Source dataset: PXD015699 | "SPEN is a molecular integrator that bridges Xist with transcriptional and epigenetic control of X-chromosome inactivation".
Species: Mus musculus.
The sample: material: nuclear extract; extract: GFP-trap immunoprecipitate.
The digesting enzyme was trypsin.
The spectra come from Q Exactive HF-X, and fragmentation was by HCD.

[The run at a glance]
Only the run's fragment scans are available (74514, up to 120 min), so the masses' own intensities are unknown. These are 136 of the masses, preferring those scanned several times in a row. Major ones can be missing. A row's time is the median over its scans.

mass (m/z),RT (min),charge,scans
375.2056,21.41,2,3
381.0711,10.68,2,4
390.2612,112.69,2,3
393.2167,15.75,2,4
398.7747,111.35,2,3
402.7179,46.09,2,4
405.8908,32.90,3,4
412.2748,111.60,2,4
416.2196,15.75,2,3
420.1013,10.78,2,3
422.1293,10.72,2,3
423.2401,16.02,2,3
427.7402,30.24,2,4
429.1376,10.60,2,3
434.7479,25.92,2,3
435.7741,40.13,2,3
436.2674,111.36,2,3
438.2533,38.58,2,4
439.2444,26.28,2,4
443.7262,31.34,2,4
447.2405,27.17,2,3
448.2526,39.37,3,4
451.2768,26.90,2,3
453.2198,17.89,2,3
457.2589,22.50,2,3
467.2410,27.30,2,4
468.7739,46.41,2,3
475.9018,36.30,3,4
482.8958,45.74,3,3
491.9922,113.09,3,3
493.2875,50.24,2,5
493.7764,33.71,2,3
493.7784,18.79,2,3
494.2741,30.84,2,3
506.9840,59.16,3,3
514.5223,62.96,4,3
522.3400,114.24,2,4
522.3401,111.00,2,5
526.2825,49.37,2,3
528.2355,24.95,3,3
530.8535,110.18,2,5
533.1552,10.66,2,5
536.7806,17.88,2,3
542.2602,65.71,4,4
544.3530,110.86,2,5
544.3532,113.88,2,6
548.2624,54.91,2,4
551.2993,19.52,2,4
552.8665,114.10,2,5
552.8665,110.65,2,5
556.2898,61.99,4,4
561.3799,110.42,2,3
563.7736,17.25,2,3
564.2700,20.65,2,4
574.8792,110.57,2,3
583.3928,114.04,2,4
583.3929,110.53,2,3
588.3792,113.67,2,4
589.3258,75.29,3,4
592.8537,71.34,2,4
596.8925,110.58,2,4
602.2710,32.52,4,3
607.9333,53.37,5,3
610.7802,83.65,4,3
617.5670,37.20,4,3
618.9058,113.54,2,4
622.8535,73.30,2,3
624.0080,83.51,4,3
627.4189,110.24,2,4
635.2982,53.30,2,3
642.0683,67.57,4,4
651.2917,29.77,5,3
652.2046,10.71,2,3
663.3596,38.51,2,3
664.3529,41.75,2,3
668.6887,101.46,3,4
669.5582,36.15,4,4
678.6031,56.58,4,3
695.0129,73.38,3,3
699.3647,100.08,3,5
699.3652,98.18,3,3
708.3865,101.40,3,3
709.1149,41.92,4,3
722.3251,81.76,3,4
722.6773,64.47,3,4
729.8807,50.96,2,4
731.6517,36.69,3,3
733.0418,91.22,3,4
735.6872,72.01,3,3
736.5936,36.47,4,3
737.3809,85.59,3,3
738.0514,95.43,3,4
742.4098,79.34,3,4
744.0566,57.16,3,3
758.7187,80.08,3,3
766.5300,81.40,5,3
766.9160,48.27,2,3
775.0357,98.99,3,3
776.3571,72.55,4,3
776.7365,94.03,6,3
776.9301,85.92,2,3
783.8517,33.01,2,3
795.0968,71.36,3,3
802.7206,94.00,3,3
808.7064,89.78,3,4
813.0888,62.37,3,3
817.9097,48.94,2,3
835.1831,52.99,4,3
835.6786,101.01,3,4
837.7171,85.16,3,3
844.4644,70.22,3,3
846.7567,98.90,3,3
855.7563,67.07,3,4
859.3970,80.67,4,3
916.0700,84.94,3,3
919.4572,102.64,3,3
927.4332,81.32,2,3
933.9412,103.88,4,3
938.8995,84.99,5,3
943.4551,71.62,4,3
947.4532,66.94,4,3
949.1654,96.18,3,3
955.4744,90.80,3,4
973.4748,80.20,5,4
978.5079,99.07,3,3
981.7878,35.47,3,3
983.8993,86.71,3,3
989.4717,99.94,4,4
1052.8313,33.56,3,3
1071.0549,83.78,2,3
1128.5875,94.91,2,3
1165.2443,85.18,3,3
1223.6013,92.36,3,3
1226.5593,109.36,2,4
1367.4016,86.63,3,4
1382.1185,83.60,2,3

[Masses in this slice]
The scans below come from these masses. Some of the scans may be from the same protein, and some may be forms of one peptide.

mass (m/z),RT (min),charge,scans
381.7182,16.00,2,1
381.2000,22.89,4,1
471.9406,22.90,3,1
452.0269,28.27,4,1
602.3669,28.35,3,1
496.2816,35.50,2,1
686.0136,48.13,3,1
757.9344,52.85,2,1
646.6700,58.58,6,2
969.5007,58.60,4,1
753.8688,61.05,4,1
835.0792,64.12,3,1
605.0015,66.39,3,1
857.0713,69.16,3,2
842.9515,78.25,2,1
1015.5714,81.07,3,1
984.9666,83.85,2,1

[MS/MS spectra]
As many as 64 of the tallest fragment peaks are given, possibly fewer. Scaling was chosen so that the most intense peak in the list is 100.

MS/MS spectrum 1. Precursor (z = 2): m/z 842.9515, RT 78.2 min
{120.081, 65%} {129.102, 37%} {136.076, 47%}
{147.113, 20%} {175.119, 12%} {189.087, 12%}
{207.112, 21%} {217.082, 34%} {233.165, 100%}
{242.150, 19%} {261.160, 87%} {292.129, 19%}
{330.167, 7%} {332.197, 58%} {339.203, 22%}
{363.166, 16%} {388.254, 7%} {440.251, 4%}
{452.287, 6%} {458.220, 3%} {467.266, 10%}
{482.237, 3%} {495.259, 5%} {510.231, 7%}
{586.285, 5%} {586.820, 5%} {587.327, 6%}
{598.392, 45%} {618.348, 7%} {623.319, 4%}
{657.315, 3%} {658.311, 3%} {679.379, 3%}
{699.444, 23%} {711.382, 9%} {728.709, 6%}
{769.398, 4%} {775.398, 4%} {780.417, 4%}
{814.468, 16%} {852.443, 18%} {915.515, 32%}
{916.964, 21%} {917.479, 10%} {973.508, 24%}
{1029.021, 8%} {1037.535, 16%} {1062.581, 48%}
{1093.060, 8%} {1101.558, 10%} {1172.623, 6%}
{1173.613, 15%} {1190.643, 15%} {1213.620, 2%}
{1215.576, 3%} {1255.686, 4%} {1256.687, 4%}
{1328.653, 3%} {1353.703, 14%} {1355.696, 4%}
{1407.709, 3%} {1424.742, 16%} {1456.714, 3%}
Match: FIAYQFTDTPLQIK
Estimated confidence: 0.99
Could also be: n/a
Fragment assignments: 147.113 y(1); 388.254 y(3); 598.392 y(5); 699.444 y(6); 814.468 y(7); 915.515 y(8); 1062.581 y(9); 1190.643 y(10); 1353.703 y(11); 1424.742 y(12); 261.160 b(2); 332.197 b(3); 495.259 b(4); 623.319 b(5); 129.102 y(1)-H2O; 1172.623 y(10)-H2O; 1173.613 y(10)-NH3; 586.820 y(10)-H2O++; 233.165 a(2); 467.266 a(4); 189.087 internal TD-CO; 217.082 internal TD; 242.150 internal LQ; 292.129 internal YQ; 339.203 internal PLQ; 363.166 internal AYQ; 440.251 internal TPLQ; 452.287 internal PLQI; 510.231 internal AYQF; 120.081 imm F; 136.076 imm Y; 587.327 y(10)-H2O++ 13C

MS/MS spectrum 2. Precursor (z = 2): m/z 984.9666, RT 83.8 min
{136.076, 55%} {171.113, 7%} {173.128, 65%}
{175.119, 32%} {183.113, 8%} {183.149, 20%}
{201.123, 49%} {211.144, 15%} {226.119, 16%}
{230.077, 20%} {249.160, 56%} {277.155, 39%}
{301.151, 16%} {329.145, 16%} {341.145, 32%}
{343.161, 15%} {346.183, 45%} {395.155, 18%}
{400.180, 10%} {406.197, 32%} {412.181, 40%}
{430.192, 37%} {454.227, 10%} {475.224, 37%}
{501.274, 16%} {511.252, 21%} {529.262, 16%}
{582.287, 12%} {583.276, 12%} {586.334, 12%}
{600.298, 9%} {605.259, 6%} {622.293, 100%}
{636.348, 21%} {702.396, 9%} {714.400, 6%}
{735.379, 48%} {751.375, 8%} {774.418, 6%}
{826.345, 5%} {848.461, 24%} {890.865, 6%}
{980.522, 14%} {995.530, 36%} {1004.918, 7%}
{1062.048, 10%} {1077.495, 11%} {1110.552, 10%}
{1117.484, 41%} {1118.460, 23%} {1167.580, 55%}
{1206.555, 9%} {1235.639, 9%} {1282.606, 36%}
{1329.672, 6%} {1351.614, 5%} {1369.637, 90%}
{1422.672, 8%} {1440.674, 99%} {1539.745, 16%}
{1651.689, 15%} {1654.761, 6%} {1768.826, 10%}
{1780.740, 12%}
Match: SLGGDVASDGDFLIFEGNR
Estimated confidence: 0.99
Could also be: n/a
Fragment assignments: 175.119 y(1); 346.183 y(3); 475.224 y(4); 622.293 y(5); 735.379 y(6); 848.461 y(7); 995.530 y(8); 1110.552 y(9); 1167.580 y(10); 1282.606 y(11); 1369.637 y(12); 1440.674 y(13); 1539.745 y(14); 1654.761 y(15); 1768.826 y(17); 201.123 b(2); 430.192 b(5); 529.262 b(6); 600.298 b(7); 1422.672 y(13)-H2O; 183.113 b(2)-H2O; 412.181 b(5)-H2O; 511.252 b(6)-H2O; 582.287 b(7)-H2O; 173.128 a(2); 171.113 internal LG; 230.077 internal GGD; 329.145 internal GGDV; 343.161 internal LGGD

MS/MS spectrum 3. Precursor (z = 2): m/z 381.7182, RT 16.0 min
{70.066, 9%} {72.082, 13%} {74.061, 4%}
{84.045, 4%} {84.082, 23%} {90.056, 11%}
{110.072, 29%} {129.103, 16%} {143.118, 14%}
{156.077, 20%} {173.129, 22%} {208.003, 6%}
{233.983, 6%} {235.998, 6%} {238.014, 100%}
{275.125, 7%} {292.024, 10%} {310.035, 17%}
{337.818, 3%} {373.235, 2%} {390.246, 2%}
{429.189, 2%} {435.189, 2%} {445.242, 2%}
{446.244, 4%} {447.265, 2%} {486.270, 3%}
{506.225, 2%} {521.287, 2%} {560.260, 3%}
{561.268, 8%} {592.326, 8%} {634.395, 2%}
Match: AVAMSKR
Estimated confidence: 0.90
Could also be: n/a
Fragment assignments: 390.246 y(3); 521.287 y(4); 592.326 y(5); 143.118 a(2); 72.082 imm V; 84.082 imm K-NH3

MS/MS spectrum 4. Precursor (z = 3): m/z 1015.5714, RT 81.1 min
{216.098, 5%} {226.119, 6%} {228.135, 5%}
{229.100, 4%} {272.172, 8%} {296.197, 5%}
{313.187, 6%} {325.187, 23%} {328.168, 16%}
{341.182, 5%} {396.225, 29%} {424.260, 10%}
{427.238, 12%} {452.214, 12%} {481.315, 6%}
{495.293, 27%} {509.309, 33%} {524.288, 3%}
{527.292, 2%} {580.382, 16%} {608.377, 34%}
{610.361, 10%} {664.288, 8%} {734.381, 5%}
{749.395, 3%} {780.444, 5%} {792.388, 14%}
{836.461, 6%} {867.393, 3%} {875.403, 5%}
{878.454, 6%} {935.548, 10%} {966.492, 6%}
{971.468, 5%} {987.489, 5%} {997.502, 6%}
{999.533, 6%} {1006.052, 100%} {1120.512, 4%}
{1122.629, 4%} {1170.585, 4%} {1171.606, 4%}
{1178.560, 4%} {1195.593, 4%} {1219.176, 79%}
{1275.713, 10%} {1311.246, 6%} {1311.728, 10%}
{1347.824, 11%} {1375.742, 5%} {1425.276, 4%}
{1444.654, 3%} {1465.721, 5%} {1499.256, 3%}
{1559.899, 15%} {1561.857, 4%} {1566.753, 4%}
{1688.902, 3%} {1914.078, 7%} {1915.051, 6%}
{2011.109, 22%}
Match: VPVQALPMVVPPQEPDKPPANLAATLPVR
Estimated confidence: 0.90
Could also be: n/a
Fragment assignments: 610.361 y(12)++; 1347.824 y(13); 1559.899 y(15); 780.444 y(15)++; 1688.902 y(16); 1914.078 y(18); 2011.109 y(19); 1006.052 y(19)++; 1219.176 y(23)++; 1275.713 y(24)++; 1311.246 y(25)++; 296.197 b(3); 424.260 b(4); 495.293 b(5); 608.377 b(6); 836.461 b(8); 935.548 b(9); 580.382 a(6); 226.119 internal PQ; 228.135 internal VQ; 229.100 internal PM; 313.187 internal QAL; 325.187 internal PVQ; 328.168 internal PMV; 341.182 internal PDK; 396.225 internal PVQA; 427.238 internal PMVV; 452.214 internal PPQE; 509.309 internal PVQAL; 524.288 internal PMVVP

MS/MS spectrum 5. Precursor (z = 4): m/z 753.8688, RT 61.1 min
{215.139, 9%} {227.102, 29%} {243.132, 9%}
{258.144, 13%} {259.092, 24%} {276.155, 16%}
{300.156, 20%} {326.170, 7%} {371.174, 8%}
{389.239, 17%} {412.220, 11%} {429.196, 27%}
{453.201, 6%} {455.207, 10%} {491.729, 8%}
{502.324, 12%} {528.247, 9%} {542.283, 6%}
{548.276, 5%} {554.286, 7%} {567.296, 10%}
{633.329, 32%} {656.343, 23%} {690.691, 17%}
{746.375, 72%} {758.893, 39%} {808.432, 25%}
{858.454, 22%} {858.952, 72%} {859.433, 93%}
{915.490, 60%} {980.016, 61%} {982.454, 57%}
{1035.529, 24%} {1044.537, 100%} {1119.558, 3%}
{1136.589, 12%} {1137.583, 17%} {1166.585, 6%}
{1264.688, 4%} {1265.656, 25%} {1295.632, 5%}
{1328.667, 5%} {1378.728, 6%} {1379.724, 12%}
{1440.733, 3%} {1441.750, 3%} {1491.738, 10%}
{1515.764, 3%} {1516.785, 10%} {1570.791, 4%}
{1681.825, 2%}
Match: VPVCEPEVELAEPEPEPELEHVREEK
Estimated confidence: 0.90
Could also be: n/a
Fragment assignments: 276.155 y(2); 1265.656 y(10); 633.329 y(10)++; 1491.738 y(12); 746.375 y(12)++; 859.433 y(14)++; 528.247 b(5); 982.454 b(9); 1166.585 b(11); 1295.632 b(12); 258.144 y(2)-H2O; 326.170 internal PEV; 453.201 internal EPEP

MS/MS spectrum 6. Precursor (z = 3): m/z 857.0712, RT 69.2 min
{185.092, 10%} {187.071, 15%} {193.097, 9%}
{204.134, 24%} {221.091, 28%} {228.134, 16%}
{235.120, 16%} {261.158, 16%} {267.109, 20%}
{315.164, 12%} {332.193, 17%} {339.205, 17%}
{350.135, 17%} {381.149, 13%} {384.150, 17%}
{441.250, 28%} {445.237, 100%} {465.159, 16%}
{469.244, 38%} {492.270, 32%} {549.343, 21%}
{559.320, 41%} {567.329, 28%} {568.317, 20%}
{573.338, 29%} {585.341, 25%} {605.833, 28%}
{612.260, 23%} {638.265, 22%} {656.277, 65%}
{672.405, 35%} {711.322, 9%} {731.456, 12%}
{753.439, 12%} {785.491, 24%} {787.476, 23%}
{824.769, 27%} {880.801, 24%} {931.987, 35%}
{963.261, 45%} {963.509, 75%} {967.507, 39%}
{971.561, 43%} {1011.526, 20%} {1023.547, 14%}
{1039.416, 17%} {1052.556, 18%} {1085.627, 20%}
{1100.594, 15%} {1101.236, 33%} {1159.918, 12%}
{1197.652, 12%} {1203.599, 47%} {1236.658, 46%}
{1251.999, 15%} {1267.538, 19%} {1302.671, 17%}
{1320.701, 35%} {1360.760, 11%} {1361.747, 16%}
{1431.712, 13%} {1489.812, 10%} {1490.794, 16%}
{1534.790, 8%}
Match: EHNFQPGDNVEVCEGELINLQGK
Estimated confidence: 0.99
Could also be: n/a
Fragment assignments: 204.134 y(2); 332.193 y(3); 559.320 y(5); 672.405 y(6); 785.491 y(7); 971.561 y(9); 1100.594 y(10); 1203.599 y(11); 1302.671 y(12); 1431.712 y(13); 267.109 b(2); 381.149 b(3); 656.277 b(5); 1039.416 b(9); 1267.538 b(11); 315.164 y(3)-NH3; 638.265 b(5)-H2O; 384.150 internal PGDN; 612.260 internal PGDNVE

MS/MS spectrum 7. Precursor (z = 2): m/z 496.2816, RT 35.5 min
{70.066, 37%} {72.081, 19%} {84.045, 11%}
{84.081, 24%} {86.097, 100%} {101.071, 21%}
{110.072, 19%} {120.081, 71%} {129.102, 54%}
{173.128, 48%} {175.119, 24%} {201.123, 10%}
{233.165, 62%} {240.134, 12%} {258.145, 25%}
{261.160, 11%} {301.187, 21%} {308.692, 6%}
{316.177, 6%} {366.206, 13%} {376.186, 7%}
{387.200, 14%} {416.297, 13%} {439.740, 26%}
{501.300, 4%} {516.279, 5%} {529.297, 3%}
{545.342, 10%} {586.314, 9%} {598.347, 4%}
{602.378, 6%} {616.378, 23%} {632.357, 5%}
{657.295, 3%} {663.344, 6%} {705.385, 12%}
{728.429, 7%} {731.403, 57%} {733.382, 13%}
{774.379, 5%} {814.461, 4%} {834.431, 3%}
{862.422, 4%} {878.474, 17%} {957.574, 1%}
Match: LFDAEKIR
Estimated confidence: 0.99
Could also be: n/a
Fragment assignments: 175.119 y(1); 416.297 y(3); 545.342 y(4); 616.378 y(5); 308.692 y(5)++; 731.403 y(6); 366.206 y(6)++; 878.474 y(7); 439.740 y(7)++; 261.160 b(2); 376.186 b(3); 233.165 a(2); 240.134 internal EK-H2O; 258.145 internal EK; 84.045 imm E-H2O; 84.081 imm K-NH3; 86.097 imm L/I; 120.081 imm F

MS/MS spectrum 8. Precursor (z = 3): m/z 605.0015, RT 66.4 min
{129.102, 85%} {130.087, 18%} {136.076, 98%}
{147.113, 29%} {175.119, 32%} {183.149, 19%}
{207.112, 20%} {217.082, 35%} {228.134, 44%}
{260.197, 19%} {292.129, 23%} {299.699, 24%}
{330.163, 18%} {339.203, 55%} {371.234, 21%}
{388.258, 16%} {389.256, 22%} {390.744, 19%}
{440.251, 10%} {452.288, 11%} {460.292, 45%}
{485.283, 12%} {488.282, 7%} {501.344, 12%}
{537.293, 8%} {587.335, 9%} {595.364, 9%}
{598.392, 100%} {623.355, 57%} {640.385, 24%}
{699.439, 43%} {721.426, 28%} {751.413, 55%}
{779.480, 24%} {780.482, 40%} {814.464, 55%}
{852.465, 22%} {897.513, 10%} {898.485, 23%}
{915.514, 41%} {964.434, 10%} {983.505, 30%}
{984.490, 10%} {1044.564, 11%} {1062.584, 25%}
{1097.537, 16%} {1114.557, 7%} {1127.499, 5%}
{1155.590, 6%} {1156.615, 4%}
Compared with scan 1, this peptide measures about 128.09 Da heavier. Recurring here: scan 1's y(1), y(3), y(5), y(6), y(7), y(8) and y(9). Shifted by that mass: scan 1's b(2) to 389.256 (b(3) here), b(3) to 460.292 (b(4) here), b(4) to 623.355 (b(5) here), b(5) to 751.413 (b(6) here).
Match: KFIAYQFTDTPLQIK
Estimated confidence: 0.99
Could also be: n/a
Fragment assignments: 147.113 y(1); 260.197 y(2); 388.258 y(3); 501.344 y(4); 598.392 y(5); 299.699 y(5)++; 699.439 y(6); 814.464 y(7); 915.514 y(8); 1062.584 y(9); 389.256 b(3); 460.292 b(4); 623.355 b(5); 751.413 b(6); 898.485 b(7); 1114.557 b(9); 129.102 y(1)-H2O; 130.087 y(1)-NH3; 1044.564 y(9)-H2O; 1097.537 b(9)-NH3; 595.364 a(5); 217.082 internal TD; 292.129 internal YQ; 339.203 internal PLQ; 440.251 internal TPLQ; 452.288 internal PLQI; 136.076 imm Y

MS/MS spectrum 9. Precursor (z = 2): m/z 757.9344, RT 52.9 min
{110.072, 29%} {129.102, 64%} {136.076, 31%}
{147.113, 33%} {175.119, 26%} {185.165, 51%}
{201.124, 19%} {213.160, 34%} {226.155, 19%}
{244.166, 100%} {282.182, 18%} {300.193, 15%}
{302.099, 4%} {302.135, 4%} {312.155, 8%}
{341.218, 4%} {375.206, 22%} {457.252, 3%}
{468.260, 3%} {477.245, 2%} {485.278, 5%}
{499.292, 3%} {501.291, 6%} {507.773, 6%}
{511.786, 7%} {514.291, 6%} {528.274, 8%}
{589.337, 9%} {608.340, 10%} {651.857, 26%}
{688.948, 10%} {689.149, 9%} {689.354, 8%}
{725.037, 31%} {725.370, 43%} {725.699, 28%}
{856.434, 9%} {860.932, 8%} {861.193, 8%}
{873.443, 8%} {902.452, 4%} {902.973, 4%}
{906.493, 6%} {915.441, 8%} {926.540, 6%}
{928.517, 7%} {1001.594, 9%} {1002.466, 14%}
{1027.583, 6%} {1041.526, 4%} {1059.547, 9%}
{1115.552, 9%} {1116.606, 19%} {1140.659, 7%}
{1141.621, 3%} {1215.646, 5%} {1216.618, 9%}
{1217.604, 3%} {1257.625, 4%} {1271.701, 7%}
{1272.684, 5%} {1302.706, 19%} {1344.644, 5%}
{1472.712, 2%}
Match: VLSVDGNKITIMPK
Estimated confidence: 0.99
Could also be: n/a
Fragment assignments: 147.113 y(1); 244.166 y(2); 375.206 y(3); 589.337 y(5); 501.291 y(9)++; 1116.606 y(10); 608.340 y(11)++; 1302.706 y(12); 651.857 y(12)++; 213.160 b(2); 300.193 b(3); 514.291 b(5); 1027.583 b(10); 1140.659 b(11); 1271.701 b(12); 129.102 y(1)-H2O; 226.155 y(2)-H2O; 282.182 b(3)-H2O; 185.165 a(2); 201.124 internal LS; 302.135 internal SVD

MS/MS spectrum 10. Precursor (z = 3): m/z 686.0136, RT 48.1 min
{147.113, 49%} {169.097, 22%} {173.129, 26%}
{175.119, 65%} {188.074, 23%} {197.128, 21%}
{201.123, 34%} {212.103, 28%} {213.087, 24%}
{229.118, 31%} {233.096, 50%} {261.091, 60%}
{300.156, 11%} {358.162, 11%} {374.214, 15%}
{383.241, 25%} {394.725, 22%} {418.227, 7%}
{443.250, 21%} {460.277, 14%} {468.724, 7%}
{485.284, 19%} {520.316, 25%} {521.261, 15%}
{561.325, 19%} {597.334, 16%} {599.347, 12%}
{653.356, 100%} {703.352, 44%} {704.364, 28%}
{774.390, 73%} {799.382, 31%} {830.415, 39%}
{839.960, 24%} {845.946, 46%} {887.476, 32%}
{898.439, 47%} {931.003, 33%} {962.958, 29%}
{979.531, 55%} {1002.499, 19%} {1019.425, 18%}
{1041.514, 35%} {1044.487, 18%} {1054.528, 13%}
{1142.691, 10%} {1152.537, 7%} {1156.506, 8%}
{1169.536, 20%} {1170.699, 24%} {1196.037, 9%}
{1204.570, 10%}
Match: DNRFAVALDSDQNNIHVK
Estimated confidence: 0.90
Could also be: n/a
Fragment assignments: 147.113 y(1); 383.241 y(3); 1054.528 y(9); 703.352 b(6); 774.390 b(7); 887.476 b(8); 1002.499 b(9); 1204.570 b(11); 418.227 y(7)-NH3++; 1152.537 y(10)-NH3; 300.156 internal ALD

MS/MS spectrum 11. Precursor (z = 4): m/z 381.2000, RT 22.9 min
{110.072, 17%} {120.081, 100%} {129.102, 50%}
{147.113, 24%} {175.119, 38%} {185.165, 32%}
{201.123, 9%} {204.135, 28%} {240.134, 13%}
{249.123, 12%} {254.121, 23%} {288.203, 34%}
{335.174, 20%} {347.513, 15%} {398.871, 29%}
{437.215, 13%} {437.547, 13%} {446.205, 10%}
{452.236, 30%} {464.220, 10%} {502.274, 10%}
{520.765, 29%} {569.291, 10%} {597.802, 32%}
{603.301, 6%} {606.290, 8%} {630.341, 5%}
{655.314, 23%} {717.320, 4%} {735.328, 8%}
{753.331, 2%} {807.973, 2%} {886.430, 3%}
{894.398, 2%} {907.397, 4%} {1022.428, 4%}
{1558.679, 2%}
Match: VIDGPHSGREGEIR
Estimated confidence: 0.99
Could also be: n/a
Fragment assignments: 175.119 y(1); 288.203 y(2); 452.236 y(8)++; 520.765 y(9)++; 347.513 y(9)+++; 569.291 y(10)++; 597.802 y(11)++; 398.871 y(11)+++; 655.314 y(12)++; 437.215 y(12)+++; 886.430 y(8)-NH3; 185.165 a(2); 110.072 imm H; 437.547 y(12)+++ 13C

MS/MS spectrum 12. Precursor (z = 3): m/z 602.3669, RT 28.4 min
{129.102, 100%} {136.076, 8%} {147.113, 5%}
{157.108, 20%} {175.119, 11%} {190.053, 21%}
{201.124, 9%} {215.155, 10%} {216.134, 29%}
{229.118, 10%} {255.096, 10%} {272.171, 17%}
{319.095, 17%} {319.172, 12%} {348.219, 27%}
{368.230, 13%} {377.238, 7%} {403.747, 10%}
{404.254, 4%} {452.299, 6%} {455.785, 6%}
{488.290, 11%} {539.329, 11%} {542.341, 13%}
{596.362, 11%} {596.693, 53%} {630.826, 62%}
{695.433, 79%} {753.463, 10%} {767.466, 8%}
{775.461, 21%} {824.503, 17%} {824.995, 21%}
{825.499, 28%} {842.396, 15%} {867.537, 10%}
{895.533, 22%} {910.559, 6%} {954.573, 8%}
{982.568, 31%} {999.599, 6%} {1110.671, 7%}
Match: RVPVTVTAASKPGLRPR
Estimated confidence: 0.99
Could also be: n/a
Fragment assignments: 175.119 y(1); 272.171 y(2); 695.433 y(6); 348.219 y(6)++; 910.559 y(8); 455.785 y(8)++; 775.461 y(15)++; 824.995 y(16)++; 452.299 b(4); 753.463 b(7); 377.238 b(7)++; 824.503 b(8); 895.533 b(9); 982.568 b(10); 1110.671 b(11); 767.466 b(15)++; 157.108 y(1)-H2O; 368.230 b(7)-H2O++; 403.747 b(8)-H2O++; 867.537 a(9); 954.573 a(10); 596.362 precursor-H2O+++; 596.693 precursor-NH3+++; 201.124 internal VT; 216.134 internal SK; 825.499 y(16)++ 13C

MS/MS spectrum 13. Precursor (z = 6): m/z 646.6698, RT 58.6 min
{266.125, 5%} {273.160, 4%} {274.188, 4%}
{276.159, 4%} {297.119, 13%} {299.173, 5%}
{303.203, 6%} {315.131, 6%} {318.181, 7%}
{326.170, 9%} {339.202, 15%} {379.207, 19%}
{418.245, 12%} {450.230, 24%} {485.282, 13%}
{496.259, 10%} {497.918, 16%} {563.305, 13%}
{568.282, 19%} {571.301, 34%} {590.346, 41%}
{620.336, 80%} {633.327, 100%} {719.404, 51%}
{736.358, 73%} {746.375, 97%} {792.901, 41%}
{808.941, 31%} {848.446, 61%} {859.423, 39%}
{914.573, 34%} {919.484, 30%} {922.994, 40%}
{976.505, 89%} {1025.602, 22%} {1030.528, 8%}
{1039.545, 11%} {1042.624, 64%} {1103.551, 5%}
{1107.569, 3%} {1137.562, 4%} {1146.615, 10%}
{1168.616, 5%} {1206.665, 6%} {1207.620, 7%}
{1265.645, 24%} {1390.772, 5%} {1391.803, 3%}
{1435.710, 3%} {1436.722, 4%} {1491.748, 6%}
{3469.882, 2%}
Compared with scan 5, the neutral mass is about 862.53 Da heavier. The peaks in common include scan 5's y(2), y(10), y(10)++, y(12), y(12)++ and y(14)++. Shifted by that mass: scan 5's b(5) to 1390.772 (b(13) here).
Match: ALPKPVEKVPVCEPEVELAEPEPEPELEHVREEK
Estimated confidence: 0.90
Could also be: n/a
Fragment assignments: 276.159 y(2); 1039.545 y(8); 1265.645 y(10); 633.327 y(10)++; 1491.748 y(12); 746.375 y(12)++; 497.918 y(12)+++; 859.423 y(14)++; 1390.772 b(13); 808.941 b(15)++; 922.994 b(17)++; 1042.624 b(10)-NH3; 326.170 internal PVE

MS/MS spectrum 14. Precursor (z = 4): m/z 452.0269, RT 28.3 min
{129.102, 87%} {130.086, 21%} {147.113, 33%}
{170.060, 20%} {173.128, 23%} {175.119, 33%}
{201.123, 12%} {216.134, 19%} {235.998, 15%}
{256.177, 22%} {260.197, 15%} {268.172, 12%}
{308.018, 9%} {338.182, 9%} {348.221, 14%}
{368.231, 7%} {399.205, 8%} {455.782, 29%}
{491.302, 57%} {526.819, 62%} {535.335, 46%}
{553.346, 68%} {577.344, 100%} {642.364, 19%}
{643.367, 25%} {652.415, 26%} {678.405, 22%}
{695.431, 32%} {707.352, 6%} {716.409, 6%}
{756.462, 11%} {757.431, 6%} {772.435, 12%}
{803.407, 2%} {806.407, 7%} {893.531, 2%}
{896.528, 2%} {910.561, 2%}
The same neutral mass as scan 12, in a different charge state and at about the same time. Recurring here: scan 12's y(1), y(6), y(6)++, y(8) and y(8)++.
Match: RVPVTVTAASKPGLRPR
Estimated confidence: 0.99
Could also be: n/a
Fragment assignments: 175.119 y(1); 695.431 y(6); 348.221 y(6)++; 910.561 y(8); 455.782 y(8)++; 491.302 y(9)++; 526.819 y(10)++; 577.344 y(11)++; 256.177 b(2); 553.346 b(5); 652.415 b(6); 678.405 y(6)-NH3; 893.531 y(8)-NH3; 535.335 b(5)-H2O; 268.172 b(5)-H2O++; 368.231 b(7)-H2O++; 173.128 internal VT-CO; 201.123 internal VT; 216.134 internal SK

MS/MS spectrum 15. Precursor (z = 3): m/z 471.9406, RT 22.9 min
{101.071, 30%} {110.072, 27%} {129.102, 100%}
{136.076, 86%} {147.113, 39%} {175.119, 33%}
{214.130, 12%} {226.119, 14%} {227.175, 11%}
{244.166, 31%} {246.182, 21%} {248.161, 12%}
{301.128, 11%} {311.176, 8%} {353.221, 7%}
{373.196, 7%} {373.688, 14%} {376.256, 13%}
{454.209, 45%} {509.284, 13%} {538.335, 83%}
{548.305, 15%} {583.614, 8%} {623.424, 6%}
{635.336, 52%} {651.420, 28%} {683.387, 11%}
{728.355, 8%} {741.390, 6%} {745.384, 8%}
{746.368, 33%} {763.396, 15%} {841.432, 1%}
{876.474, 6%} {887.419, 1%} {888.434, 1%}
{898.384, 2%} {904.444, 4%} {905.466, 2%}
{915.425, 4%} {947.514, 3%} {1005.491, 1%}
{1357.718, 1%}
Match: KGPALAIQSGDKTK
Estimated confidence: 0.99
Could also be: n/a
Fragment assignments: 147.113 y(1); 248.161 y(2); 376.256 y(3); 548.305 y(5); 635.336 y(6); 763.396 y(7); 876.474 y(8); 947.514 y(9); 538.335 b(6); 651.420 b(7); 129.102 y(1)-H2O; 745.384 y(7)-H2O; 746.368 y(7)-NH3; 373.196 y(7)-H2O++; 373.688 y(7)-NH3++; 623.424 a(7); 226.119 internal GPA; 353.221 internal PALA; 101.071 imm Q

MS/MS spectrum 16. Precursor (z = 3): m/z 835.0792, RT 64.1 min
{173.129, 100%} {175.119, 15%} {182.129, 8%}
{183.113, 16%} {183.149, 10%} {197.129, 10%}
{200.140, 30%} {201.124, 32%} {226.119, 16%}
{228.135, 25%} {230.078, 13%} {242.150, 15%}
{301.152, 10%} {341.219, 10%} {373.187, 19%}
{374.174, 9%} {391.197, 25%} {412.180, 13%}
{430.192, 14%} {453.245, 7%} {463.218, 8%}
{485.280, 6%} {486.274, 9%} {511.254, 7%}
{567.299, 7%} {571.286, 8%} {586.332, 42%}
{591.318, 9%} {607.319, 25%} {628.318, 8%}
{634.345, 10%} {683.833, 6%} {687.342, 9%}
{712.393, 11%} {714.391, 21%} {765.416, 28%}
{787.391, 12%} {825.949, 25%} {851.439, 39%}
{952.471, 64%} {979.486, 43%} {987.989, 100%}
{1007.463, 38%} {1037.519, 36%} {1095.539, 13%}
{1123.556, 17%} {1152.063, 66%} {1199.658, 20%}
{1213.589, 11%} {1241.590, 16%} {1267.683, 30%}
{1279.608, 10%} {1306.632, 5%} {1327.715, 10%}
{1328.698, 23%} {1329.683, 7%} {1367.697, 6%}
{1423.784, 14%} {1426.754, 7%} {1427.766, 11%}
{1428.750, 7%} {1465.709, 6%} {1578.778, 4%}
Match: SLGGDVASDGDFLIFEGNRYSRK
Estimated confidence: 0.90
Could also be: n/a
Fragment assignments: 765.416 y(12)++; 851.439 y(14)++; 952.471 y(16)++; 987.989 y(17)++; 1037.519 y(18)++; 1123.556 y(20)++; 1152.063 y(21)++; 201.124 b(2); 430.192 b(5); 687.342 b(8); 979.486 y(17)-NH3++; 183.113 b(2)-H2O; 412.180 b(5)-H2O; 511.254 b(6)-H2O; 173.129 a(2); 228.135 internal LGG; 230.078 internal GGD

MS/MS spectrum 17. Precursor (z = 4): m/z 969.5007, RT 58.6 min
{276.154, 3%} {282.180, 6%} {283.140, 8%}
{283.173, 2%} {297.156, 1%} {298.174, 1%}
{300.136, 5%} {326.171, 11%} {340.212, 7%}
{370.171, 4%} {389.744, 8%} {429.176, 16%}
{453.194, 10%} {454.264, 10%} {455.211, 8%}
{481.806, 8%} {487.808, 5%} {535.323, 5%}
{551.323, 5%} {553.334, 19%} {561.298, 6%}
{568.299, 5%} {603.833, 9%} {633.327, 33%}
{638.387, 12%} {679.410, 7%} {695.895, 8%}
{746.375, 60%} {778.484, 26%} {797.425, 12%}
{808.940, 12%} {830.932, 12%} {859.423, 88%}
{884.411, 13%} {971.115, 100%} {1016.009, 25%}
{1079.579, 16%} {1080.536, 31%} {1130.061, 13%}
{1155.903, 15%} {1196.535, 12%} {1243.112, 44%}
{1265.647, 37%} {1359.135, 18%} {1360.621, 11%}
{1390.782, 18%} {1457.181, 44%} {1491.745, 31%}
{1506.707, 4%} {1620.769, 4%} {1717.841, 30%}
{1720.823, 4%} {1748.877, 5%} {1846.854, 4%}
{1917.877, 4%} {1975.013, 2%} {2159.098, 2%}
The same neutral mass as scan 13, at another charge and at about the same time. Shared peaks include scan 13's b(13), b(15)++, y(2), y(10), y(10)++, y(12), y(12)++ and y(14)++.
Match: ALPKPVEKVPVCEPEVELAEPEPEPELEHVREEK
Estimated confidence: 0.99
Could also be: n/a
Fragment assignments: 276.154 y(2); 561.298 y(4); 797.425 y(6); 1265.647 y(10); 633.327 y(10)++; 1491.745 y(12); 746.375 y(12)++; 1620.769 y(13); 1717.841 y(14); 859.423 y(14)++; 1846.854 y(15); 1016.009 y(17)++; 1080.536 y(18)++; 1130.061 y(19)++; 1243.112 y(21)++; 1359.135 y(23)++; 1457.181 y(25)++; 1506.707 y(26)++; 1155.903 y(30)+++; 282.180 b(3); 481.806 b(9)++; 1390.782 b(13); 695.895 b(13)++; 808.940 b(15)++; 1079.579 b(20)++; 300.136 internal PVC; 326.171 internal PVE; 453.194 internal EPEP; 454.264 internal KPVE; 455.211 internal EPEV; 551.323 internal PKPVE; 553.334 internal PVEKV; 568.299 internal PEVEL; 679.410 internal PKPVEK

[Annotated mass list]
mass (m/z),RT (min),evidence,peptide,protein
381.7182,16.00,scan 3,AVAMSKR,Rbm14
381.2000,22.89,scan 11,VIDGPHSGREGEIR,Supt5h
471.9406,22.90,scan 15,KGPALAIQSGDKTK,Rbm14
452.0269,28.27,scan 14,RVPVTVTAASKPGLRPR,Ccnb1
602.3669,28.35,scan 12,RVPVTVTAASKPGLRPR,Ccnb1
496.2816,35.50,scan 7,LFDAEKIR,Supt5h
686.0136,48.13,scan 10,DNRFAVALDSDQNNIHVK,Supt5h
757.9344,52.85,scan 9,VLSVDGNKITIMPK,Supt5h
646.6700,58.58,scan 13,ALPKPVEKVPVCEPEVELAEPEPEPELEHVREEK,Ccnb1
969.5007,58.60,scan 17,ALPKPVEKVPVCEPEVELAEPEPEPELEHVREEK,Ccnb1
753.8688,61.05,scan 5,VPVCEPEVELAEPEPEPELEHVREEK,Ccnb1
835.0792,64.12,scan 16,SLGGDVASDGDFLIFEGNRYSRK,Supt5h
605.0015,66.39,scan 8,KFIAYQFTDTPLQIK,Supt5h
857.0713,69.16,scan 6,EHNFQPGDNVEVCEGELINLQGK,Supt5h
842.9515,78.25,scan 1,FIAYQFTDTPLQIK,Supt5h
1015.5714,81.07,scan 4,VPVQALPMVVPPQEPDKPPANLAATLPVR,Ankrd17
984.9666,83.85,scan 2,SLGGDVASDGDFLIFEGNR,Supt5h

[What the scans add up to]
- Scans 1, 2, 6, 7, 8, 9, 10, 11 and 16: 9 peptides of Transcription elongation factor SPT5 (Supt5h, O55201). These scans cover residues 197-211, 337-367, 415-451, 578-595 and 600-613 of its 1082 residues.
- Scans 3 and 15: 2 peptides of RNA-binding protein 14 (Rbm14, Q8C2Q3). These scans cover residues 153-166 and 595-601 of its 669 residues.
- Scans 5, 12, 13, 14 and 17: 3 peptides of G2/mitotic-specific cyclin-B1 (Ccnb1, P24860). These scans cover residues 26-42 and 78-111 of its 430 residues.